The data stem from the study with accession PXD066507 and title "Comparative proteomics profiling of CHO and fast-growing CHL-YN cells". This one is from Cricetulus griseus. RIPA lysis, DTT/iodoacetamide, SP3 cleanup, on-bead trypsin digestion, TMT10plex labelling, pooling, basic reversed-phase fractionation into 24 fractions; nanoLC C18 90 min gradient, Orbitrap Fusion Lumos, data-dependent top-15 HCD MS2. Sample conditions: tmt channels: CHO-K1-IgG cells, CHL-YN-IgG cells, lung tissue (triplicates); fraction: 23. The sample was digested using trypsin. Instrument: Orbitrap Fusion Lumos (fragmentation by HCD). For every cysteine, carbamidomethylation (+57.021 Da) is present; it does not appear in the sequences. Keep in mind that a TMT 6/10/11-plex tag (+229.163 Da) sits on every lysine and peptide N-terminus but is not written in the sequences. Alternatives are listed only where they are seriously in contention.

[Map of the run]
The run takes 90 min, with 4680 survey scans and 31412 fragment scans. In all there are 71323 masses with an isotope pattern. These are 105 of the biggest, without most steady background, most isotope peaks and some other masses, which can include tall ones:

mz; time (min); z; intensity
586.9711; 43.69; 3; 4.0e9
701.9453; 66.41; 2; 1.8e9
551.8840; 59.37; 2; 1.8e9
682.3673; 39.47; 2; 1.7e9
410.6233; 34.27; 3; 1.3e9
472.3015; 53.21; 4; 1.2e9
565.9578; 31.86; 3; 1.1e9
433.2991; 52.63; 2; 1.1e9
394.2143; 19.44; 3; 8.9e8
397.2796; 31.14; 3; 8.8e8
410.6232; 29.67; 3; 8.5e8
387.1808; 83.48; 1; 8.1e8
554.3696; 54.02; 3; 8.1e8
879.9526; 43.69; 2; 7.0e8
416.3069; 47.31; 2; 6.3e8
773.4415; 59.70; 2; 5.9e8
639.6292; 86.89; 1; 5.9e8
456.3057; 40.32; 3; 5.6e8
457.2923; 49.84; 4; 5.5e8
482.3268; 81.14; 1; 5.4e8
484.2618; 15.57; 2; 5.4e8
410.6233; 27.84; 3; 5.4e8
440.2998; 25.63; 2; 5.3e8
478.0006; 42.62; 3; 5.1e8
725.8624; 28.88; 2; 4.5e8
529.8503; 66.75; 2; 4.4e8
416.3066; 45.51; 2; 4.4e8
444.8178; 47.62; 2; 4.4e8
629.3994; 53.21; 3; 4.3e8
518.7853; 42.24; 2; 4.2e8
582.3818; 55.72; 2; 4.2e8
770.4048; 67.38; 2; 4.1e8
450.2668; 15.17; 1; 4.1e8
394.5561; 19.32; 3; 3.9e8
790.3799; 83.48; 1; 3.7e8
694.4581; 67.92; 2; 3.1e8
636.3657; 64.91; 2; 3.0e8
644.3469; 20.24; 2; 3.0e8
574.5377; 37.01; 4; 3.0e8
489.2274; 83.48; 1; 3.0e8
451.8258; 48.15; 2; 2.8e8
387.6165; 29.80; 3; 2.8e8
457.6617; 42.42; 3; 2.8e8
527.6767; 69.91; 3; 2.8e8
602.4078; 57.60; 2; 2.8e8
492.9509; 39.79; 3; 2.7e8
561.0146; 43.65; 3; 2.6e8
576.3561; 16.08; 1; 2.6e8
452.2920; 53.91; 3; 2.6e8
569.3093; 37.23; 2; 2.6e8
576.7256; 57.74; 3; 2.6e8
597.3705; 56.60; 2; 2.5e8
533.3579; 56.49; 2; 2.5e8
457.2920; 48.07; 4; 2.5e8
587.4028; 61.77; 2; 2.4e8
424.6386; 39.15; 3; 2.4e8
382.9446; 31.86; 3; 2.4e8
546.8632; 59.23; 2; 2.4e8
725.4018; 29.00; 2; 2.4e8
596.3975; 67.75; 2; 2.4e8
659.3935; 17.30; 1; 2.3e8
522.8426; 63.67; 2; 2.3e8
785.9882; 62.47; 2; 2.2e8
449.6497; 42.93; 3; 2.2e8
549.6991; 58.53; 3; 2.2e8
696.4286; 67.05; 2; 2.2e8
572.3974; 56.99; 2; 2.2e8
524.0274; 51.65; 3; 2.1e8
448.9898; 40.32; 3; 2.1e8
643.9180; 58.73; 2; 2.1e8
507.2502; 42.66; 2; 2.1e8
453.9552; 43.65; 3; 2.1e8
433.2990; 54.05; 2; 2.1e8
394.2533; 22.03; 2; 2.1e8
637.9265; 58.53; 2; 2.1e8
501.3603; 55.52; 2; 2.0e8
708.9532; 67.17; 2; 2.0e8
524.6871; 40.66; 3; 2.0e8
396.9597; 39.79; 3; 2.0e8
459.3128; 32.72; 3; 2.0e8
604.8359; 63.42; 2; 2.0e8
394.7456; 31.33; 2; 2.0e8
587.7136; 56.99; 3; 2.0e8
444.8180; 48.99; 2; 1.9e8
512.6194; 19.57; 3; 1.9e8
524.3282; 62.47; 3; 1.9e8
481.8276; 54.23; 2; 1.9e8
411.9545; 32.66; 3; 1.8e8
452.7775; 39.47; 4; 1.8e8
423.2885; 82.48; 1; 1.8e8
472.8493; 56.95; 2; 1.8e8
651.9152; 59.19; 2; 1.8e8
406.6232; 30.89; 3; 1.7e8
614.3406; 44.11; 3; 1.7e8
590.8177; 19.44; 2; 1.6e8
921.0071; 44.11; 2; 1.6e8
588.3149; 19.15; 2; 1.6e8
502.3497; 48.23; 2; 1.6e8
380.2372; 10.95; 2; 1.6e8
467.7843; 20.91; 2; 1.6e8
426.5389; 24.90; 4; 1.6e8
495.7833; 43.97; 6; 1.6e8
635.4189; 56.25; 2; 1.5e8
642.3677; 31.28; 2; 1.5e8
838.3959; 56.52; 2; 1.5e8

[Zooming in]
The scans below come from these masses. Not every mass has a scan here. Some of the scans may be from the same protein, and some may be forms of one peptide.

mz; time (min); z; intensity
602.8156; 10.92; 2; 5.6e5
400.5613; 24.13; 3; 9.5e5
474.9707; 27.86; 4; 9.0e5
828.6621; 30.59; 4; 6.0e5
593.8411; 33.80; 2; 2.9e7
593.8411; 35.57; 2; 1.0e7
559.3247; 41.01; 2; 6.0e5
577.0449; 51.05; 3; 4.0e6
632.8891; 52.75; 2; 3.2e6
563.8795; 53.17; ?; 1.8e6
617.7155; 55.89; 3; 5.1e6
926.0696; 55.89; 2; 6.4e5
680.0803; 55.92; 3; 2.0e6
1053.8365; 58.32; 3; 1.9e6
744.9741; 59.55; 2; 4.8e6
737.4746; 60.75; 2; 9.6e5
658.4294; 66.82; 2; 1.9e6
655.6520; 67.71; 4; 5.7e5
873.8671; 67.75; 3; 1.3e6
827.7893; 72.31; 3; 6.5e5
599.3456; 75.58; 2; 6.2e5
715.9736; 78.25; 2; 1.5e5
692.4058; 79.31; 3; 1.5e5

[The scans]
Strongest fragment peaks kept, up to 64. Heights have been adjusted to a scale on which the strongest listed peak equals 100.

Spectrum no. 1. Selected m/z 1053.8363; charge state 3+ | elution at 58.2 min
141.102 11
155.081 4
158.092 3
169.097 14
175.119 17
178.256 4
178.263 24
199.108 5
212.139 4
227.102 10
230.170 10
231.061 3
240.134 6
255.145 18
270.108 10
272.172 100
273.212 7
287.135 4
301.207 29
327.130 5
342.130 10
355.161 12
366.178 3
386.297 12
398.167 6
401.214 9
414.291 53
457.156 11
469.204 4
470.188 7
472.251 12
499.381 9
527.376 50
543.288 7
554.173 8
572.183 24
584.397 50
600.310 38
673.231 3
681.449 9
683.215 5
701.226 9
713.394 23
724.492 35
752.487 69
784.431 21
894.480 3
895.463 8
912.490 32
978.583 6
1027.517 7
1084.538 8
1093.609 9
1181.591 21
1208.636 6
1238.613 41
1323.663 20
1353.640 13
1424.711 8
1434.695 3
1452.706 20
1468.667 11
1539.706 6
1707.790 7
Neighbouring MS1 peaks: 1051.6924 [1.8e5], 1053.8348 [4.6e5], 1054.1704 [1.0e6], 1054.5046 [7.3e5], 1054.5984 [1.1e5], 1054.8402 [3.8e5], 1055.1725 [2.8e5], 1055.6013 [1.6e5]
Fragment assignments: y1 +R at 175.119; y2 +P at 272.172; y3 +E at 401.214; y4 +A at 472.251; y5 +A at 543.288; y6 +G at 600.310; y7 +L at 713.394; y8 +A at 784.431; y9 +Q at 912.490; y10 +D at 1027.517; y11 +G at 1084.538; y12 +P at 1181.591; y13 +G at 1238.613; y14 +D at 1353.640; y15 +D at 1468.667; y16 +A at 1539.706; y18 +PA at 1707.790; b1 +A at 301.207; b2 +L at 414.291; b3 +L at 527.376; b4 +G at 584.397; b5 +P at 681.449; b6 +A at 752.487; b8 +PE at 978.583; b9 +D at 1093.609; b10 +D at 1208.636; b11 +D at 1323.663; b12 +E at 1452.706; y1-NH3 at 158.092; y2-NH3 at 255.145; y9-H2O at 894.480; y9-NH3 at 895.463; b12-H2O at 1434.695; a1 at 273.212; a2 at 386.297; a3 at 499.381; a6 at 724.492; a12 at 1424.711; int(PA-CO) at 141.102; int(GP) at 155.081; int(PA) at 169.097; int(PE-CO) at 199.108; int(PE) at 227.102; int(DD) at 231.061; int(PAA) at 240.134; int(DGP) at 270.108; int(DGPG) at 327.130; int(PED) at 342.130; int(PAAD) at 355.161; int(PGDQ) at 398.167; int(PEDD) at 457.156; int(PGDQA) at 469.204; int(PAADD) at 470.188; int(PEDDD) at 572.183; int(PEDDDE) at 701.226; whole tag at 230.170
Assignment: ALLGPAPEDDDEPAADDGPGDQALGAAEPR
How sure: 0.99
Other candidates: n/a
Source protein: KIF-binding protein (Kifbp, A0A3L7IP50)

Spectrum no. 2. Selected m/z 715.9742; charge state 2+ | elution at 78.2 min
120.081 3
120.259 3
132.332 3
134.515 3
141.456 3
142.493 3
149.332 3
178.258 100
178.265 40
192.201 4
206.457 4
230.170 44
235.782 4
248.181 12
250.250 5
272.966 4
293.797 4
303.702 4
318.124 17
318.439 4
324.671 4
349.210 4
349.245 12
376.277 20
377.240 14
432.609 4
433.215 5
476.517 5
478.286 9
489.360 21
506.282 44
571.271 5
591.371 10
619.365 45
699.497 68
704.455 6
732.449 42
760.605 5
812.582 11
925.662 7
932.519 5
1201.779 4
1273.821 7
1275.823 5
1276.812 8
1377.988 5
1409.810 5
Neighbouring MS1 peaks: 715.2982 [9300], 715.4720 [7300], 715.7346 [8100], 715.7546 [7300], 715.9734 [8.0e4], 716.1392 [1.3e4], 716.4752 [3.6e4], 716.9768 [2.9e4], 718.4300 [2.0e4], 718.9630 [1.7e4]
Fragment assignments: y1 +K at 376.277; y2 +L at 489.360; y4 +PI at 699.497; y5 +L at 812.582; y6 +L at 925.662; b1 +F at 377.240; b2 +E at 506.282; b3 +L at 619.365; b4 +L at 732.449; a1 at 349.245; a2 at 478.286; a3 at 591.371; a4 at 704.455; immonium F at 120.081; whole tag at 230.170
Assignment: FELLPILK
How sure: 0.99
Other candidates: n/a
Source protein: Zinc finger protein (H671_4g12193, A0A061I3C5)

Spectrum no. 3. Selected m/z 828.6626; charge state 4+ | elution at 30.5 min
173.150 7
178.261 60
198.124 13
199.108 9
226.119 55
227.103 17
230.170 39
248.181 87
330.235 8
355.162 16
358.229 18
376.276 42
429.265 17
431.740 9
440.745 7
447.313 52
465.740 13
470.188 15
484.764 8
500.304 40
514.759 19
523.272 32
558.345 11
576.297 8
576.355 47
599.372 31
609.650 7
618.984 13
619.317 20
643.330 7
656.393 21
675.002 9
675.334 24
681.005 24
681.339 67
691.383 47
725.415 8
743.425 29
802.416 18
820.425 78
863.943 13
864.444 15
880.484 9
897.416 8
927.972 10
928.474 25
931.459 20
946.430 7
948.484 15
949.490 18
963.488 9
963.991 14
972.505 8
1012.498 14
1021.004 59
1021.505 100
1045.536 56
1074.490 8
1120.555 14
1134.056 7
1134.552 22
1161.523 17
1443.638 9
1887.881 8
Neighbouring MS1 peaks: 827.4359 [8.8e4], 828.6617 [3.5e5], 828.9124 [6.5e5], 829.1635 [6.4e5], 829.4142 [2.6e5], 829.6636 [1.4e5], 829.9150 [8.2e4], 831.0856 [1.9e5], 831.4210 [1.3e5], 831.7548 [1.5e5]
Fragment assignments: no assignments
Assignment: not identified

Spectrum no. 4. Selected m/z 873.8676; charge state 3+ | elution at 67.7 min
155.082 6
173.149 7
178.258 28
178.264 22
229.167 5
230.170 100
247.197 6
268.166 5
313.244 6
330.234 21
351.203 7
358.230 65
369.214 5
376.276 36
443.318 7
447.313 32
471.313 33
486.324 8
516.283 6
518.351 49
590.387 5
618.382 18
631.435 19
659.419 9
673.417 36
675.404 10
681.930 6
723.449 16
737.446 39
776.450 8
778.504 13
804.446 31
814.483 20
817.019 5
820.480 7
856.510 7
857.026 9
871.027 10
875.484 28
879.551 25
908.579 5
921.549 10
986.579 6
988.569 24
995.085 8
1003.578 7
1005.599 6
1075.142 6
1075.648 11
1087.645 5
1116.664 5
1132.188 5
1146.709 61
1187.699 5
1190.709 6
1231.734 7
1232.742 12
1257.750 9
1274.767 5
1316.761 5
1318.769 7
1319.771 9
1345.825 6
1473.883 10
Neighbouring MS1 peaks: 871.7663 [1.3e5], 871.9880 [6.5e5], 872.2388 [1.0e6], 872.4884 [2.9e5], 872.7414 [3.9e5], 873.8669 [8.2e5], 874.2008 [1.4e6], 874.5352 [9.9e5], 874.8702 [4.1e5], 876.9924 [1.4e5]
Fragment assignments: y1 +K at 376.276; y2 +A at 447.313; y3 +A at 518.351; y4 +I at 631.435; y5 +F at 778.504; y6 +T at 879.551; y9 +PGI at 1146.709; y10 +Q at 1274.767; y13(2+) +AIK at 908.579; y16(2+) +FGE at 1075.142; b1 +Q at 358.230; b2 +I at 471.313; b3 +F at 618.382; b4 +G at 675.404; b5 +E at 804.446; b6 +A at 875.484; b7 +I at 988.569; b8 +K at 1345.825; b8(2+) at 673.417; b9 +Q at 1473.883; b9(2+) at 737.446; b11(2+) +PG at 814.483; b12(2+) +I at 871.027; b13(2+) +T at 921.549; b14(2+) +F at 995.085; y10-NH3 at 1257.750; b14-NH3(2+) at 986.579; a1 at 330.234; a2 at 443.318; a3 at 590.387; a5 at 776.450; int(PG) at 155.082; int(PGI) at 268.166; int(PGIT) at 369.214; int(KQ) at 486.324; int(PGITF) at 516.283; whole tag at 230.170; y16(2+) isotope at 1075.648
Assignment: QIFGEAIKQPGITFIAAK
How sure: 0.99
Other candidates: n/a
Source protein: Cathepsin D (Ctsd, G3I4W7)

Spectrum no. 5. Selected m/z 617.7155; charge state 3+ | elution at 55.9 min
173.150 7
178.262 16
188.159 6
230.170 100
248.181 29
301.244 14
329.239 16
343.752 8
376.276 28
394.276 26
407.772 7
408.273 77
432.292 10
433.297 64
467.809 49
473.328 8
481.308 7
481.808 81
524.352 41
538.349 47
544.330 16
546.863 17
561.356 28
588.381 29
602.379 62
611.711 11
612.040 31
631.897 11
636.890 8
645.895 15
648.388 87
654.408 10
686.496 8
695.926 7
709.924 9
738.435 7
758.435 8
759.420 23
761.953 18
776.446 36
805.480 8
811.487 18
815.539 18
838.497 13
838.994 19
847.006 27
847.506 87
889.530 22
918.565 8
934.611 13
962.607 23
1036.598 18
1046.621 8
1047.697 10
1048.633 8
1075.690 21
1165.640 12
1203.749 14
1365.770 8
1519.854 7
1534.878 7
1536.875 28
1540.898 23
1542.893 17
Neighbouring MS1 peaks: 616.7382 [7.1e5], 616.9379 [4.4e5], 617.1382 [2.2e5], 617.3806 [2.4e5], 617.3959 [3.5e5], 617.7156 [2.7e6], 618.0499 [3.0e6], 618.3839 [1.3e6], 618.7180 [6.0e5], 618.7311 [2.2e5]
Fragment assignments: y1 +K at 376.276; y2 +G at 433.297; y3 +Q at 561.356; y4 +S at 648.388; y5 +Q at 776.446; y6 +L at 889.530; y7 +F at 1036.598; y8 +E at 1165.640; y9(2+) +K at 761.953; b1 +V at 329.239; b2 +K at 686.496; b2(2+) at 343.752; b3 +E at 815.539; b3(2+) at 408.273; b4 +F at 962.607; b4(2+) at 481.808; b5 +L at 1075.690; b5(2+) at 538.349; b6 +Q at 1203.749; b6(2+) at 602.379; b7(2+) +S at 645.895; b8(2+) +Q at 709.924; b9(2+) +G at 738.435; y3-NH3 at 544.330; y5-H2O at 758.435; y5-NH3 at 759.420; b7-H2O(2+) at 636.890; a1 at 301.244; a4 at 934.611; a5 at 1047.697; prec-H2O(3+) at 611.711; prec-NH3(3+) at 612.040; whole tag at 230.170
Assignment: VKEFLQSQGK
How sure: 0.99
Other candidates: n/a
Source protein: Aminopeptidase B (Rnpep, A0A8C2MKF9)

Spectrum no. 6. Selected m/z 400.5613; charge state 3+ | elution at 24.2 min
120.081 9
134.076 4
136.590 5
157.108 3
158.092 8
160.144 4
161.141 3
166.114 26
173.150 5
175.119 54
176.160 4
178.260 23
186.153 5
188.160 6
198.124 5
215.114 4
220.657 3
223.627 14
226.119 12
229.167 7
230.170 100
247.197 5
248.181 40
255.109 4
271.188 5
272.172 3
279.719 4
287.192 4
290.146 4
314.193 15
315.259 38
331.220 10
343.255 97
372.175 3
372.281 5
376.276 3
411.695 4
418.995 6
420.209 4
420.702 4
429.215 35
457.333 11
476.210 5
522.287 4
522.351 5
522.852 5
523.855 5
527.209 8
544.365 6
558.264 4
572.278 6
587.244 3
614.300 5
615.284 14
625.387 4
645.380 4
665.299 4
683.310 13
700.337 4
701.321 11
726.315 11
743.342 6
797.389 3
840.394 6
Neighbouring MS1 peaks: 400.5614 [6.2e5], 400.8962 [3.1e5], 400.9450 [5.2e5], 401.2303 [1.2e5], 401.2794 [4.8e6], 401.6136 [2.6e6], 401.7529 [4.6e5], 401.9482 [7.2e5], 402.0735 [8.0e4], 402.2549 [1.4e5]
Fragment assignments: y1 +R at 175.119; y2 +R at 331.220; y2(2+) at 166.114; y3(2+) +D at 223.627; y7(2+) at 429.215; b1 +I at 343.255; b4 +PQG at 625.387; y1-H2O at 157.108; y1-NH3 at 158.092; y2-NH3 at 314.193; y3-NH3(2+) at 215.114; y4-NH3 at 558.264; y5-H2O at 614.300; y5-NH3 at 615.284; y6-NH3 at 743.342; y6-NH3(2+) at 372.175; y7-NH3 at 840.394; y7-H2O(2+) at 420.209; y7-NH3(2+) at 420.702; a1 at 315.259; int(PQ-CO) at 198.124; int(PQ) at 226.119; int(PQGED) at 527.209; int(PQGEDR) at 683.310; whole tag at 230.170
Assignment: IPQGEDRR
How sure: 0.99
Other candidates: n/a
Source protein: Very large A-kinase anchor protein isoform X2 (Crybg3, A0A9J7FU47)

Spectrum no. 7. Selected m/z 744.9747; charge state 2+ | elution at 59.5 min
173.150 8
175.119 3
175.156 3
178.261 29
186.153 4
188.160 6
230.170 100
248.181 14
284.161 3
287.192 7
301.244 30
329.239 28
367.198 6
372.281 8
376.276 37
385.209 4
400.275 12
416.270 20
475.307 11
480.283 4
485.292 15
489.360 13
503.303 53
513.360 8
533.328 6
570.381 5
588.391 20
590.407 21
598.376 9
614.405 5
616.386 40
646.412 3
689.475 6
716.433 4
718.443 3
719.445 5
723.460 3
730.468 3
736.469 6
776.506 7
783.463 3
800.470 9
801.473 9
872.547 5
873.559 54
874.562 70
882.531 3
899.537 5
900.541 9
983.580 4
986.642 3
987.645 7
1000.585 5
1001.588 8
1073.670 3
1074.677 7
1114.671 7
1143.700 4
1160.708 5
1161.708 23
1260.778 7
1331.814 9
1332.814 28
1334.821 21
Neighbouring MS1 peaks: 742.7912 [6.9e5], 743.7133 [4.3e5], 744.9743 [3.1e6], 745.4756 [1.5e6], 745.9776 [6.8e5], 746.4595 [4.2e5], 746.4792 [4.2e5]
Fragment assignments: y1 +K at 376.276; y2 +L at 489.360; y3 +T at 590.407; y4 +V at 689.475; y5 +S at 776.506; y6 +P at 873.559; y7 +L at 986.642; y8 +S at 1073.670; y9 +S at 1160.708; b1 +V at 329.239; b2 +S at 416.270; b3 +S at 503.303; b4 +L at 616.386; b6 +PS at 800.470; b7 +V at 899.537; b8 +T at 1000.585; b3-H2O at 485.292; b4-H2O at 598.376; a1 at 301.244; a3 at 475.307; a4 at 588.391; int(PSV) at 284.161; int(SSLP) at 385.209; whole tag at 230.170; b6 isotope at 801.473
Assignment: VSSLPSVTLK
How sure: 0.99
Other candidates: n/a
Source protein: Cathepsin D (Ctsd, G3I4W7)

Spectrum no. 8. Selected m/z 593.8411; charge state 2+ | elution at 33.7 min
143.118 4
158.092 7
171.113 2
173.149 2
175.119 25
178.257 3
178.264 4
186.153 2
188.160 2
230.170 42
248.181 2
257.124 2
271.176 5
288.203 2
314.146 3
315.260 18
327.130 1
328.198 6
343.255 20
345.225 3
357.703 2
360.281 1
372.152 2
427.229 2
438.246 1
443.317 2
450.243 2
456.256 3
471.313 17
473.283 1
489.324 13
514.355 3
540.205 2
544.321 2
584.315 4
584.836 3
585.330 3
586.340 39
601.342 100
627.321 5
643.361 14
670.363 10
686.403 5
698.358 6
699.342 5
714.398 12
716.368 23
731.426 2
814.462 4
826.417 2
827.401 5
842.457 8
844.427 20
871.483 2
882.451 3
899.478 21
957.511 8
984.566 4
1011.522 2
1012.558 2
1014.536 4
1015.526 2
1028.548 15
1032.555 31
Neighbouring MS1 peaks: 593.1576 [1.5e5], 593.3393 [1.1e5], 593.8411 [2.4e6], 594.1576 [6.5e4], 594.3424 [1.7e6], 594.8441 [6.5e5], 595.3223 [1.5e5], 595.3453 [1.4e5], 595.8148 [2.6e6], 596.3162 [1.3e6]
Fragment assignments: y1 +R at 175.119; y2 +I at 288.203; y4 +QQ at 544.321; y5 +G at 601.342; y8 +DGA at 844.427; b1 +L at 343.255; b4 +DGA at 586.340; b5 +G at 643.361; b7 +QQ at 899.478; b8 +I at 1012.558; y1-NH3 at 158.092; y2-NH3 at 271.176; y5-NH3 at 584.315; y8-H2O at 826.417; y8-NH3 at 827.401; b7-NH3 at 882.451; a1 at 315.260; a7 at 871.483; a8 at 984.566; prec-H2O(2+) at 584.836; prec-NH3(2+) at 585.330; int(QQ) at 257.124; int(GQQ) at 314.146; int(GQQI) at 427.229; whole tag at 230.170
Assignment: LDGAGQQIR
How sure: 0.60
Other candidates: n/a
Source protein: Coiled-coil domain-containing protein 157 (I79_017089, G3I143), if the peptide is right

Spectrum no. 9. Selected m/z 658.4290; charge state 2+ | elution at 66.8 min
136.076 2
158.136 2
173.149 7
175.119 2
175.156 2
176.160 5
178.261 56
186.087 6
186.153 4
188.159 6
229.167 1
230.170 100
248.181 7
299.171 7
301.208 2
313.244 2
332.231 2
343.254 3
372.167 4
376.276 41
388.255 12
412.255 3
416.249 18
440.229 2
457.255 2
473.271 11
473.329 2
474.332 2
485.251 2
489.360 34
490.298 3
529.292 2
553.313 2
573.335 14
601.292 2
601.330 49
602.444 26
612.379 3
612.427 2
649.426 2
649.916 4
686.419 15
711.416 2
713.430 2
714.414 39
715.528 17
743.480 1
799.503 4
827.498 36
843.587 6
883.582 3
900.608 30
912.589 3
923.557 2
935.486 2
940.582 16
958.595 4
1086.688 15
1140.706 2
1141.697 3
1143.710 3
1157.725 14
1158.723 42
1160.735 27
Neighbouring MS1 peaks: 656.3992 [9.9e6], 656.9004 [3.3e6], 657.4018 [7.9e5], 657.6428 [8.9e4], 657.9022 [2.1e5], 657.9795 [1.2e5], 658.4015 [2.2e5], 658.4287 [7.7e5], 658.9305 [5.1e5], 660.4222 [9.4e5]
Fragment assignments: y1 +K at 376.276; y2 +L at 489.360; y3 +I at 602.444; y4 +I at 715.528; y5 +Q at 843.587; y6 +G at 900.608; b1 +W at 416.249; b2 +G at 473.271; b3 +Q at 601.330; b4 +I at 714.414; b5 +I at 827.498; b6 +L at 940.582; y6-NH3 at 883.582; b6-NH3 at 923.557; a1 at 388.255; a3 at 573.335; a4 at 686.419; a5 at 799.503; a6 at 912.589; prec-H2O(2+) at 649.426; prec-NH3(2+) at 649.916; int(GQ) at 186.087; int(GQI) at 299.171; int(GQII) at 412.255; whole tag at 230.170
Assignment: WGQIILK
How sure: 0.99
Other candidates: n/a
Source protein: Aminopeptidase B (Rnpep, A0A8C2MKF9)

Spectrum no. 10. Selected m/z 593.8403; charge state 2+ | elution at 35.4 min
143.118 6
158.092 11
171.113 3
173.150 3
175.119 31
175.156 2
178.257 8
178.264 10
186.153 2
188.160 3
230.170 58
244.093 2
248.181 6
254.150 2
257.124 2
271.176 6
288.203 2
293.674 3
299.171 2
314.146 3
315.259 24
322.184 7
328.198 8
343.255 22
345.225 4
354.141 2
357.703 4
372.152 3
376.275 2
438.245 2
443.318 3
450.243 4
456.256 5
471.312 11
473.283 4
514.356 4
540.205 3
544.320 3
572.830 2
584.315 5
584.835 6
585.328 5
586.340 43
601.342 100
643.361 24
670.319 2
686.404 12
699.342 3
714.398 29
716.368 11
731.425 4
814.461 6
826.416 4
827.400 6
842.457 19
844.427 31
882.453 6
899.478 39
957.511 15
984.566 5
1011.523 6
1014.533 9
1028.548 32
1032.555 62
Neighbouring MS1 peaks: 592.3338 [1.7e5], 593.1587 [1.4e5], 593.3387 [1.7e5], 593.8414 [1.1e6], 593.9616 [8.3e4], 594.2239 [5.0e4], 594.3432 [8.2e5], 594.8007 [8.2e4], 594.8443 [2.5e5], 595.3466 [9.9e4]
Fragment assignments: y1 +R at 175.119; y2 +I at 288.203; y4 +QQ at 544.320; y5 +G at 601.342; y8 +DGA at 844.427; b1 +L at 343.255; b4 +DGA at 586.340; b5 +G at 643.361; b7 +QQ at 899.478; y1-NH3 at 158.092; y2-NH3 at 271.176; y5-NH3 at 584.315; y8-H2O at 826.416; y8-NH3 at 827.400; b7-NH3 at 882.453; a1 at 315.259; prec-H2O(2+) at 584.835; prec-NH3(2+) at 585.328; int(DGA) at 244.093; int(QQ) at 257.124; int(GQQ) at 314.146; whole tag at 230.170
Assignment: LDGAGQQIR
How sure: 0.70
Other candidates: n/a
Source protein: Coiled-coil domain-containing protein 157 (I79_017089, G3I143), if the peptide is right

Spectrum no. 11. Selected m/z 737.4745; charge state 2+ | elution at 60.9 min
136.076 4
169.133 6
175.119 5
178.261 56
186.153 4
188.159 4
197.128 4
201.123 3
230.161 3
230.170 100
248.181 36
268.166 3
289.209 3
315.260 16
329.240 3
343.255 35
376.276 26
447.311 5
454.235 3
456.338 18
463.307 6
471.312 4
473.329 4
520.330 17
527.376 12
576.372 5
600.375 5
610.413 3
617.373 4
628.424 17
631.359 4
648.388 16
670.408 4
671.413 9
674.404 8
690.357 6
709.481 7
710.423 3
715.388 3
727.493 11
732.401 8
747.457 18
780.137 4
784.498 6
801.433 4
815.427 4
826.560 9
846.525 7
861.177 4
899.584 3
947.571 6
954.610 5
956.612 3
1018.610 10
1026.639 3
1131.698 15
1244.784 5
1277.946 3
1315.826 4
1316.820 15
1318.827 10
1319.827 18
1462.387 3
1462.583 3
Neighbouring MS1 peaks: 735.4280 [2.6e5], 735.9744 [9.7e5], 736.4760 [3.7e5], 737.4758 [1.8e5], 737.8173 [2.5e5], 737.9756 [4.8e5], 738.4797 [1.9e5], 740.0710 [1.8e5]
Fragment assignments: y1 +K at 376.276; y2 +S at 463.307; y3 +G at 520.330; y4 +Q at 648.388; y5 +V at 747.457; y6 +V at 846.525; y7 +T at 947.571; y8 +A at 1018.610; y9 +L at 1131.698; b1 +I at 343.255; b2 +L at 456.338; b3 +A at 527.376; b4 +T at 628.424; b5 +V at 727.493; b6 +V at 826.560; y4-NH3 at 631.359; b4-H2O at 610.413; b5-H2O at 709.481; a1 at 315.260; whole tag at 230.170
Assignment: ILATVVQGSK
How sure: 0.99
Other candidates: n/a
Source protein: Gag polyprotein (gag, G3GSE2)

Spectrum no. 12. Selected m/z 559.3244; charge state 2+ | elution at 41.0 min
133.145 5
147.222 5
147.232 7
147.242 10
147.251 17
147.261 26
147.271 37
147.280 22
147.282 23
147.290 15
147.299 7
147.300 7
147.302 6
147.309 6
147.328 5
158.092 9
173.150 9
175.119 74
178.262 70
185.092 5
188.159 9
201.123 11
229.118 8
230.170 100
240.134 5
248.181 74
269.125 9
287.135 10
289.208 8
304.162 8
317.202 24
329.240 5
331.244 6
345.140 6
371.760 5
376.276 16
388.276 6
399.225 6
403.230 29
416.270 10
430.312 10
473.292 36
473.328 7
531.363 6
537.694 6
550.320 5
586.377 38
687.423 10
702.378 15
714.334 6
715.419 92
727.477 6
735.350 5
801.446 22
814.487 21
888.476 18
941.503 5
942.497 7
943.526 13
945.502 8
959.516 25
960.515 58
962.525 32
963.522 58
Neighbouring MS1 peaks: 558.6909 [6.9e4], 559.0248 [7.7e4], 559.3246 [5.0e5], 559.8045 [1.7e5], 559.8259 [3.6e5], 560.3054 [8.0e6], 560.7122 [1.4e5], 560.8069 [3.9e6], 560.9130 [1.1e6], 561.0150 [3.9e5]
Fragment assignments: y1 +R at 175.119; y2 +E at 304.162; y3 +V at 403.230; y6 +GIE at 702.378; y7 +V at 801.446; b1 +S at 317.202; b2 +V at 416.270; b3 +G at 473.292; b4 +I at 586.377; b5 +E at 715.419; b6 +V at 814.487; b7 +E at 943.526; y1-NH3 at 158.092; y2-NH3 at 287.135; a1 at 289.208; a2 at 388.276; a5 at 687.423; prec-H2O(2+) at 550.320; int(VGIE) at 399.225; whole tag at 230.170
Assignment: SVGIEVER
How sure: 0.95
Other candidates: n/a
Source protein: Transmembrane protein KIAA1109 homolog isoform X10 (LOC100752965, A0A9J7F5C9)

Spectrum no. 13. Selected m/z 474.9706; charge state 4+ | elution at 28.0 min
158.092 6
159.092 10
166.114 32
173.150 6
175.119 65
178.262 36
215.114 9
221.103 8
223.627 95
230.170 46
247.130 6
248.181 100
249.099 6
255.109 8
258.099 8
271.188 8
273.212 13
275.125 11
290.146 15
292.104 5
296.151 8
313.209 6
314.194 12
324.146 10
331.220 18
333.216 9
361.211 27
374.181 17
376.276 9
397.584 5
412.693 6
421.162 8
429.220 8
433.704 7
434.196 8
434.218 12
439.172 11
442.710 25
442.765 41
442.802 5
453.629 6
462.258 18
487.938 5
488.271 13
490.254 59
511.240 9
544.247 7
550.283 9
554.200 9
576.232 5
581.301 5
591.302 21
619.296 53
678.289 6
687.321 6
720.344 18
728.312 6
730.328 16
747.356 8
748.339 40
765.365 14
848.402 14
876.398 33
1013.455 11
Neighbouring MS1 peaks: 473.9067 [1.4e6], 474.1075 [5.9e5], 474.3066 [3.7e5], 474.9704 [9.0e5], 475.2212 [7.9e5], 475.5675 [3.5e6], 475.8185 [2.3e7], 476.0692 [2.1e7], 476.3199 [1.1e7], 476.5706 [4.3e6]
Fragment assignments: y1 +R at 175.119; y2 +R at 331.220; y2(2+) at 166.114; y3(2+) +D at 223.627; y5 +WD at 747.356; y5(2+) at 374.181; y6(2+) +H at 442.710; y7(2+) +H at 511.240; b1 +M at 361.211; b2 +E at 490.254; b3 +E at 619.296; b4 +E at 748.339; b5 +Q at 876.398; b6 +H at 1013.455; y1-NH3 at 158.092; y2-H2O at 313.209; y2-NH3 at 314.194; y3-NH3 at 429.220; y3-NH3(2+) at 215.114; y4-NH3 at 544.247; y6-H2O(2+) at 433.704; y6-NH3(2+) at 434.196; b4-H2O at 730.328; a1 at 333.216; a2 at 462.258; a3 at 591.302; a4 at 720.344; a5 at 848.402; int(HH-CO) at 247.130; int(HH) at 275.125; int(HW-CO) at 296.151; int(HW) at 324.146; int(HWD) at 439.172; int(HWDD) at 554.200; int(HHWD) at 576.232; immonium W at 159.092; whole tag at 230.170
Assignment: MEEEQHHWDDRR
How sure: 0.99
Other candidates: n/a
Source protein: Zinc finger RNA-binding protein (Zfr, A0A9J7JD48)

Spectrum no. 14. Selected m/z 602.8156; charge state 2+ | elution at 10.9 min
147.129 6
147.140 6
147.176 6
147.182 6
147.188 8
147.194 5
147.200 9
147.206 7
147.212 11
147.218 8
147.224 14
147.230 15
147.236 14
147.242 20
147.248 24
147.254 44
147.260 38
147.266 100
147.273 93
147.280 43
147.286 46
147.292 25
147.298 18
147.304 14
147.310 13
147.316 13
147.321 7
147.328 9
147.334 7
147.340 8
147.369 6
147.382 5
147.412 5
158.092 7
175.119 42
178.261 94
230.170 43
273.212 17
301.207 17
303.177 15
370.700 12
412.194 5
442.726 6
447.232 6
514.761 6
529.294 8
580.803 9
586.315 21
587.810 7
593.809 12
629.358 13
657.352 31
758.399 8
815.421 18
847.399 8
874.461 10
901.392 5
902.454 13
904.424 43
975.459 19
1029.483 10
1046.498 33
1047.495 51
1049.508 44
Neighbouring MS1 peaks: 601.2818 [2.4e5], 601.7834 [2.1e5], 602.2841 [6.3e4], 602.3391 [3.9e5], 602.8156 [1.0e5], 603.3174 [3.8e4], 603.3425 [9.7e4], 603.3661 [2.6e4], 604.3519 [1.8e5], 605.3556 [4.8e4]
Fragment assignments: y1 +R at 175.119; y2 +Q at 303.177; y4 +GS at 447.232; y10 at 847.399; y11 +G at 904.424; b1 +A at 301.207; b5 at 529.294; b6 +G at 586.315; b7 +A at 657.352; b8 +T at 758.399; b9 +G at 815.421; b10 +S at 902.454; y1-NH3 at 158.092; a1 at 273.212; a7 at 629.358; a10 at 874.461; prec-H2O(2+) at 593.809; whole tag at 230.170
Assignment: AGGGGGATGSQR
How sure: 0.99
Other candidates: n/a
Source protein: Centromere protein V (Cenpv, A0A8C2M1X8)

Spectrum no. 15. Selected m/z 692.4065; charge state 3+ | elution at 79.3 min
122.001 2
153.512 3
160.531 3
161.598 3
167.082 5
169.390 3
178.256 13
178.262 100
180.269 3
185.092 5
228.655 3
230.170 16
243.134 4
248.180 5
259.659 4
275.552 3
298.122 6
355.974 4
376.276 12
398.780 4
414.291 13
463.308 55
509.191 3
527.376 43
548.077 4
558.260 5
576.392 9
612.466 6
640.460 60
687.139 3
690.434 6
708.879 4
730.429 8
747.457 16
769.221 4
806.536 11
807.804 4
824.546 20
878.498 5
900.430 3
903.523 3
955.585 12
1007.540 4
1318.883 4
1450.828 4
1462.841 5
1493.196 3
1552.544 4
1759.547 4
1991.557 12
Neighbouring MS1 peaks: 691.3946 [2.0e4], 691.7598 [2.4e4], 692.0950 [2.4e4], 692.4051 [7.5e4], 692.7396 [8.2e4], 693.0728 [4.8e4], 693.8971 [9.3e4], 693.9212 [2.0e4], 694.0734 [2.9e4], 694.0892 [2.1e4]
Fragment assignments: y1 +K at 376.276; y2 +S at 463.308; y3 +I at 576.392; y4 +N at 690.434; y5 +G at 747.457; y6 +M at 878.498; y7 +E at 1007.540; b2 +IA at 414.291; b3 +L at 527.376; b4 +I at 640.460; b6 +PS at 824.546; b7 +M at 955.585; y5-NH3 at 730.429; b6-H2O at 806.536; a4 at 612.466; int(PS-H2O) at 167.082; int(PS) at 185.092; int(LE) at 243.134; int(PSMLE) at 558.260; whole tag at 230.170
Assignment: IALIPSMLEMGNISK
How sure: 0.99
Other candidates: n/a
Source protein: Very large A-kinase anchor protein isoform X2 (Crybg3, A0A9J7FU47)

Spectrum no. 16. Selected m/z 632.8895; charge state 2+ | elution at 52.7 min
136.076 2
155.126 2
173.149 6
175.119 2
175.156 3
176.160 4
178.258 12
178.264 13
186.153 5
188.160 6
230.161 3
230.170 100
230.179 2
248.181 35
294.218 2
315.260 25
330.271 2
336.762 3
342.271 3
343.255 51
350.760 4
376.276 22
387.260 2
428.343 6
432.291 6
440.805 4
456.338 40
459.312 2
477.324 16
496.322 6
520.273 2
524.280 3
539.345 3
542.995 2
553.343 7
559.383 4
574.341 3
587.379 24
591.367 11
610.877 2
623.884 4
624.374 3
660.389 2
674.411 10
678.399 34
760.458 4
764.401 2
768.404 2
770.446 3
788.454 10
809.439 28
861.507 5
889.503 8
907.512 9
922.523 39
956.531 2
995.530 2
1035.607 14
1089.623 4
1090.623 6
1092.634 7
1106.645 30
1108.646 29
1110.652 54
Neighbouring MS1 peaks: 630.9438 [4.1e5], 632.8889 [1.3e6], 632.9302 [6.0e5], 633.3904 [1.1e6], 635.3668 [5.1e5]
Fragment assignments: y1 +K at 376.276; y2 +T at 477.324; y3 +N at 591.367; y4 +S at 678.399; y5 +M at 809.439; y6 +I at 922.523; b1 +L at 343.255; b2 +I at 456.338; b3 +M at 587.379; b4 +S at 674.411; b5 +N at 788.454; b6 +T at 889.503; y2-H2O at 459.312; y3-NH3 at 574.341; y4-H2O at 660.389; b5-H2O at 770.446; a1 at 315.260; a2 at 428.343; a3 at 559.383; a5 at 760.458; a6 at 861.507; prec-H2O(2+) at 623.884; prec-NH3(2+) at 624.374; whole tag at 230.170
Assignment: LIMSNTK
How sure: 0.85
Other candidates: LLMSNTK - 0.15
Source protein: Intersectin-2 isoform X1 (Itsn2, A0A9J7JX91)

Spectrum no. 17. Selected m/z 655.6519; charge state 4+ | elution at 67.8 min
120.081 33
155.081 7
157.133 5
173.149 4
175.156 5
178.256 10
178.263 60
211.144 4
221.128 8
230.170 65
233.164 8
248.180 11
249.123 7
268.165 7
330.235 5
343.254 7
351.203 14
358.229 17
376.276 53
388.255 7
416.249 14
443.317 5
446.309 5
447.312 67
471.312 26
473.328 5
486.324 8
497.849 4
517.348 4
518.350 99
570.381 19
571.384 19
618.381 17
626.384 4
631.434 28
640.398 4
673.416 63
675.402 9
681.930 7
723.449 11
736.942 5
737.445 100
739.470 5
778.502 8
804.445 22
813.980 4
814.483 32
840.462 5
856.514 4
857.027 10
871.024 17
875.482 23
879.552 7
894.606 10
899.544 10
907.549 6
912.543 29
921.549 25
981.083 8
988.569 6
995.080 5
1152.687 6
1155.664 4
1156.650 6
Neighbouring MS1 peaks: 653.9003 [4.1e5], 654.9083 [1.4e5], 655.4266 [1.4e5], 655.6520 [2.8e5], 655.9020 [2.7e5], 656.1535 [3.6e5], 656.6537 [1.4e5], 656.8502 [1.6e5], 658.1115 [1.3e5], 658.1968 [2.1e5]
The same neutral mass as scan 4, in a different charge state and at about the same time. The peaks in common include that scan's b13(2+), b14(2+), y1, y2, y3, y4, y5 and y6.
Fragment assignments: y1 +K at 376.276; y2 +A at 447.312; y3 +A at 518.350; y4 +I at 631.434; y5 +F at 778.502; y6 +T at 879.552; b1 +Q at 358.229; b2 +I at 471.312; b3 +F at 618.381; b4 +G at 675.402; b5 +E at 804.445; b6 +A at 875.482; b7 +I at 988.569; b8(2+) +K at 673.416; b9(2+) +Q at 737.445; b11(2+) +PG at 814.483; b12(2+) +I at 871.024; b13(2+) +T at 921.549; b14(2+) +F at 995.080; b13-H2O(2+) at 912.543; a1 at 330.235; a2 at 443.317; int(PG) at 155.081; int(TF-CO) at 221.128; int(TF) at 249.123; int(PGI) at 268.165; int(KQ) at 486.324; int(KQPG) at 640.398; immonium F at 120.081; whole tag at 230.170
Assignment: QIFGEAIKQPGITFIAAK
How sure: 0.99
Other candidates: n/a
Source protein: Cathepsin D (Ctsd, G3I4W7)

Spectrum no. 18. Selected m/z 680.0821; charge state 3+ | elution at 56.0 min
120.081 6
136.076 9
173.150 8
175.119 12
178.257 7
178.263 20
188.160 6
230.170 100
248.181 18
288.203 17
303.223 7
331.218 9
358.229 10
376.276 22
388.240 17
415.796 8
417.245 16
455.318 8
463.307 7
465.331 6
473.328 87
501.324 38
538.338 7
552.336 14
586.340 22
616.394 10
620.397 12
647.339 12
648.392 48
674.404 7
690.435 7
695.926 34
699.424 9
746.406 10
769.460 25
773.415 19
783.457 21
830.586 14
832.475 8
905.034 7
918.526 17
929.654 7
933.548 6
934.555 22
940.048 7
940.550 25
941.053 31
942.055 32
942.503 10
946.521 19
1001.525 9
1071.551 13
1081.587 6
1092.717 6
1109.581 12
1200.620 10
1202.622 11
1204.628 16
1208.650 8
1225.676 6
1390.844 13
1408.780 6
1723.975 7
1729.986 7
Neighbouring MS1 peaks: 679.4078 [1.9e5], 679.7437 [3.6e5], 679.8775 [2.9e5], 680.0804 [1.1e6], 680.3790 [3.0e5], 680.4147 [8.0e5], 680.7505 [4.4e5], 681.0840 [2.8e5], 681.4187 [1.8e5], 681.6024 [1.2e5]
Fragment assignments: y1 +K at 376.276; y2 +P at 473.328; y3 +K at 830.586; y3(2+) at 415.796; y4 +V at 929.654; y4(2+) at 465.331; y5 +Y at 1092.717; y8 +PSN at 1390.844; y8(2+) at 695.926; y9(2+) +F at 769.460; b1 +T at 331.218; b2 +G at 388.240; b3 +I at 501.324; b4 +F at 648.392; b6 +PS at 832.475; b7 +N at 946.521; b8 +Y at 1109.581; b9 +V at 1208.650; b10(2+) +K at 783.457; y2-H2O at 455.318; a1 at 303.223; a4 at 620.397; a7 at 918.526; a8 at 1081.587; prec-NH3(3+) at 674.404; immonium F at 120.081; immonium Y at 136.076; whole tag at 230.170
Assignment: TGIFPSNYVKPK
How sure: 0.99
Other candidates: n/a
Source protein: Intersectin-2 isoform X1 (Itsn2, A0A9J7JX91)
Looks chimeric with: GCTVVKPFNLSK (3+), giving y2 at 463.307; b4 at 647.339; y4 at 690.435; b5 at 746.406; y6 at 934.555

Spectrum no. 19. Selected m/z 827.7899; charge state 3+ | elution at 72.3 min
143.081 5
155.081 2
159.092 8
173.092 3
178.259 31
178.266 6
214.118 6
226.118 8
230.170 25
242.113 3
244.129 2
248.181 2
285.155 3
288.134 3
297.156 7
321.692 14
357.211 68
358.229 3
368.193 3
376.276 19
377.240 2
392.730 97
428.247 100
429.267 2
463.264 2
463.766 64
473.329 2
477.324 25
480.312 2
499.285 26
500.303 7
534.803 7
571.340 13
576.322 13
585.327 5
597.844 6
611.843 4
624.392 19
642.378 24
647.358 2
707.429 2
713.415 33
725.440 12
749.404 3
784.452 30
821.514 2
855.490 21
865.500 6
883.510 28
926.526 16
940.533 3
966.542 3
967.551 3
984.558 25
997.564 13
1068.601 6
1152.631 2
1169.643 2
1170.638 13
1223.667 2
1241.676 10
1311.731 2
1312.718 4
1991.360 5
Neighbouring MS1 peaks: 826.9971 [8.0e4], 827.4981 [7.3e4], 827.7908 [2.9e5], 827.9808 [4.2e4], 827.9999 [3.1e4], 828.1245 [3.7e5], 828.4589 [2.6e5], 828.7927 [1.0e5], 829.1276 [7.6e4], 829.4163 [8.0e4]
Fragment assignments: y1 +K at 376.276; y2 +T at 477.324; y3 +F at 624.392; y4 +T at 725.440; y6 +GT at 883.510; y7 +T at 984.558; y8 +W at 1170.638; y9 +A at 1241.676; y10 +A at 1312.718; b1 +Q at 358.229; b2 +A at 429.267; b3 +A at 500.303; b4 +A at 571.340; b5 +A at 642.378; b6 +A at 713.415; b7 +A at 784.452; b8 +A at 855.490; b9 +A at 926.526; b10 +A at 997.564; b11 +A at 1068.601; b12 +T at 1169.643; b14 +AA at 1311.731; y4-H2O at 707.429; y6-H2O at 865.500; y7-H2O at 966.542; b12-NH3 at 1152.631; b13-NH3 at 1223.667; int(AAA) at 214.118; int(AAT-H2O) at 226.118; int(AAT) at 244.129; int(AAAA) at 285.155; immonium W at 159.092; whole tag at 230.170; y7-H2O isotope at 967.551
Assignment: QAAAAAAAAAATAAWTGTTFTK
How sure: 0.99
Other candidates: n/a
Source protein: Zinc finger RNA-binding protein (Zfr, A0A9J7JD48)

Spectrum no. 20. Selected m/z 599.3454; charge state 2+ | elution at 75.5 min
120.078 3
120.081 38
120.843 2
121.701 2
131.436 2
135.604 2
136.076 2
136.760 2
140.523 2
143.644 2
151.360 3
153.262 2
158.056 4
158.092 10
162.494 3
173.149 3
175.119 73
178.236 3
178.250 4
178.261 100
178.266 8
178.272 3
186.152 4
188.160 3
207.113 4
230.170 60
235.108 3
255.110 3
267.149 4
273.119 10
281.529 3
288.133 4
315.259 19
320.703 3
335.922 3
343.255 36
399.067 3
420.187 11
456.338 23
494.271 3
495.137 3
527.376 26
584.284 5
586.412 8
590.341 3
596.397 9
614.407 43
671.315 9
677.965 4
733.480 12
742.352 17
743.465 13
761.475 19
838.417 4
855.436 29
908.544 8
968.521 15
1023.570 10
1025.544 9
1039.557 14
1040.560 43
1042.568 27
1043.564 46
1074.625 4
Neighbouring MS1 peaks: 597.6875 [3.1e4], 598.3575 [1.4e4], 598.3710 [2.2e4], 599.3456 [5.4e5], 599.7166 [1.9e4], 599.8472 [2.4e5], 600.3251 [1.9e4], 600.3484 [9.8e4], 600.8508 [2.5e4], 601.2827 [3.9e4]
Fragment assignments: y1 +R at 175.119; y4 +FFD at 584.284; y5 +S at 671.315; y6 +A at 742.352; y7 +L at 855.436; b1 +L at 343.255; b2 +L at 456.338; b3 +A at 527.376; b4 +S at 614.407; b5 +F at 761.475; b6 +F at 908.544; b7 +D at 1023.570; y1-NH3 at 158.092; y2-NH3 at 273.119; y3-NH3 at 420.187; y7-NH3 at 838.417; b4-H2O at 596.397; b5-H2O at 743.465; a1 at 315.259; a4 at 586.412; a5 at 733.480; prec-H2O(2+) at 590.341; int(SF-CO) at 207.113; int(SF) at 235.108; immonium F at 120.081; whole tag at 230.170
Assignment: LLASFFDR
How sure: 0.99
Other candidates: n/a
Source protein: Nucleus accumbens-associated protein 1 isoform X1 (Nacc1, A0A9J7FP82)

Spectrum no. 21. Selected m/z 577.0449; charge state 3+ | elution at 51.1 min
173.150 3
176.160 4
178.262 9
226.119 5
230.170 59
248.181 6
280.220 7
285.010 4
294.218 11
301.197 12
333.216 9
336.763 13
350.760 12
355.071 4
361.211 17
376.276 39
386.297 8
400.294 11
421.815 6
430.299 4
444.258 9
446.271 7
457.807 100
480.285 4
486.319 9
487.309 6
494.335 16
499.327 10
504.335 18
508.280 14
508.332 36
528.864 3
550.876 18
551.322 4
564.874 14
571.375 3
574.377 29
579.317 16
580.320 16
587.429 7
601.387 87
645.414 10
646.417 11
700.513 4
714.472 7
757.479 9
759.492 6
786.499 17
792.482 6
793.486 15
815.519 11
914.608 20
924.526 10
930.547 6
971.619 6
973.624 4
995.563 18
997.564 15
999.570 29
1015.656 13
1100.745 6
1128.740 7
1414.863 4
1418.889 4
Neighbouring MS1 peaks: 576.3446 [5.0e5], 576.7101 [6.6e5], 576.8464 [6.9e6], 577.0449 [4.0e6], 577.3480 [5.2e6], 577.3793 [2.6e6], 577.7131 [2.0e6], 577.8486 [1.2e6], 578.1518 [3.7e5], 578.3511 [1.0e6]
Fragment assignments: y1 +K at 376.276; y2 +Q at 504.335; y3 +P at 601.387; y3(2+) at 301.197; y4 +L at 714.472; y5 +T at 815.519; y6 +D at 930.547; b1 +K at 587.429; b1(2+) at 294.218; b2 +L at 700.513; b2(2+) at 350.760; b3(2+) +V at 400.294; b4 +D at 914.608; b4(2+) at 457.807; b5 +T at 1015.656; b5(2+) at 508.332; b6 +L at 1128.740; b6(2+) at 564.874; y2-NH3 at 487.309; b5-H2O(2+) at 499.327; a6 at 1100.745; prec-NH3(3+) at 571.375; int(PQ) at 226.119; whole tag at 230.170
Assignment: KLVDTLPQK
How sure: 0.99
Other candidates: n/a
Source protein: Uteroglobin (Scgb1a1, A0A061IBM0)

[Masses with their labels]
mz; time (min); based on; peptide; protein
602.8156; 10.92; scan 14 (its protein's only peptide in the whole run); AGGGGGATGSQR; Cenpv (rests on one peptide)
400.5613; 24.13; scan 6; IPQGEDRR; Crybg3
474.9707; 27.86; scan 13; MEEEQHHWDDRR; Zfr
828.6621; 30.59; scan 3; unknown; -
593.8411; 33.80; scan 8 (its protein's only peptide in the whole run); LDGAGQQIR (uncertain); Coiled-coil domain-containing protein 157 (G3I143), if the peptide is right (rests on one peptide)
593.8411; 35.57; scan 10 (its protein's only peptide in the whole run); LDGAGQQIR (uncertain); Coiled-coil domain-containing protein 157 (G3I143), if the peptide is right (rests on one peptide)
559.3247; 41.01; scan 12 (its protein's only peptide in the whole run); SVGIEVER; Transmembrane protein KIAA1109 homolog isoform X10 (A0A9J7F5C9) (rests on one peptide)
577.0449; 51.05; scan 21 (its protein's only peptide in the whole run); KLVDTLPQK; Scgb1a1 (rests on one peptide)
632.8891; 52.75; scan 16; LIMSNTK; Itsn2
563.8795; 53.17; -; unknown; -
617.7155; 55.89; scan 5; VKEFLQSQGK; Rnpep
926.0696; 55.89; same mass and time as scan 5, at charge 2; VKEFLQSQGK; Rnpep
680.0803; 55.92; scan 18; TGIFPSNYVKPK; Itsn2
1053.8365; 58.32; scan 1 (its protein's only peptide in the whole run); ALLGPAPEDDDEPAADDGPGDQALGAAEPR; Kifbp (rests on one peptide)
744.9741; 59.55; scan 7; VSSLPSVTLK; Ctsd
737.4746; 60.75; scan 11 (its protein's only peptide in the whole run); ILATVVQGSK; gag (rests on one peptide)
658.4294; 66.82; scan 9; WGQIILK; Rnpep
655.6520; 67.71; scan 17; QIFGEAIKQPGITFIAAK; Ctsd
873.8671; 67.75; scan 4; QIFGEAIKQPGITFIAAK; Ctsd
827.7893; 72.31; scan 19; QAAAAAAAAAATAAWTGTTFTK; Zfr
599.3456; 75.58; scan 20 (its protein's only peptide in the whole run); LLASFFDR; Nacc1 (rests on one peptide)
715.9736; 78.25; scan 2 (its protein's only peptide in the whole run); FELLPILK; Zinc finger protein (A0A061I3C5) (rests on one peptide)
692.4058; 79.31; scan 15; IALIPSMLEMGNISK; Crybg3

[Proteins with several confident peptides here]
- Scans 4, 7 and 17: 2 peptides of Cathepsin D (Ctsd, G3I4W7). These scans cover residues 173-190 and 328-337 of its 408 residues.
- Scans 5 and 9: 2 peptides of Aminopeptidase B (Rnpep, A0A8C2MKF9). These scans cover residues 575-581 and 591-600 of its 650 residues.
- Scans 6 and 15: 2 peptides of Very large A-kinase anchor protein isoform X2 (Crybg3, A0A9J7FU47). These scans cover residues 73-80 and 1504-1518 of its 2943 residues.
- Scans 13 and 19: 2 peptides of Zinc finger RNA-binding protein (Zfr, A0A9J7JD48). These scans cover residues 297-318 and 679-690 of its 1082 residues.
- Scans 16 and 18: 2 peptides of Intersectin-2 isoform X1 (Itsn2, A0A9J7JX91). These scans cover residues 989-1000 and 1223-1229 of its 1660 residues.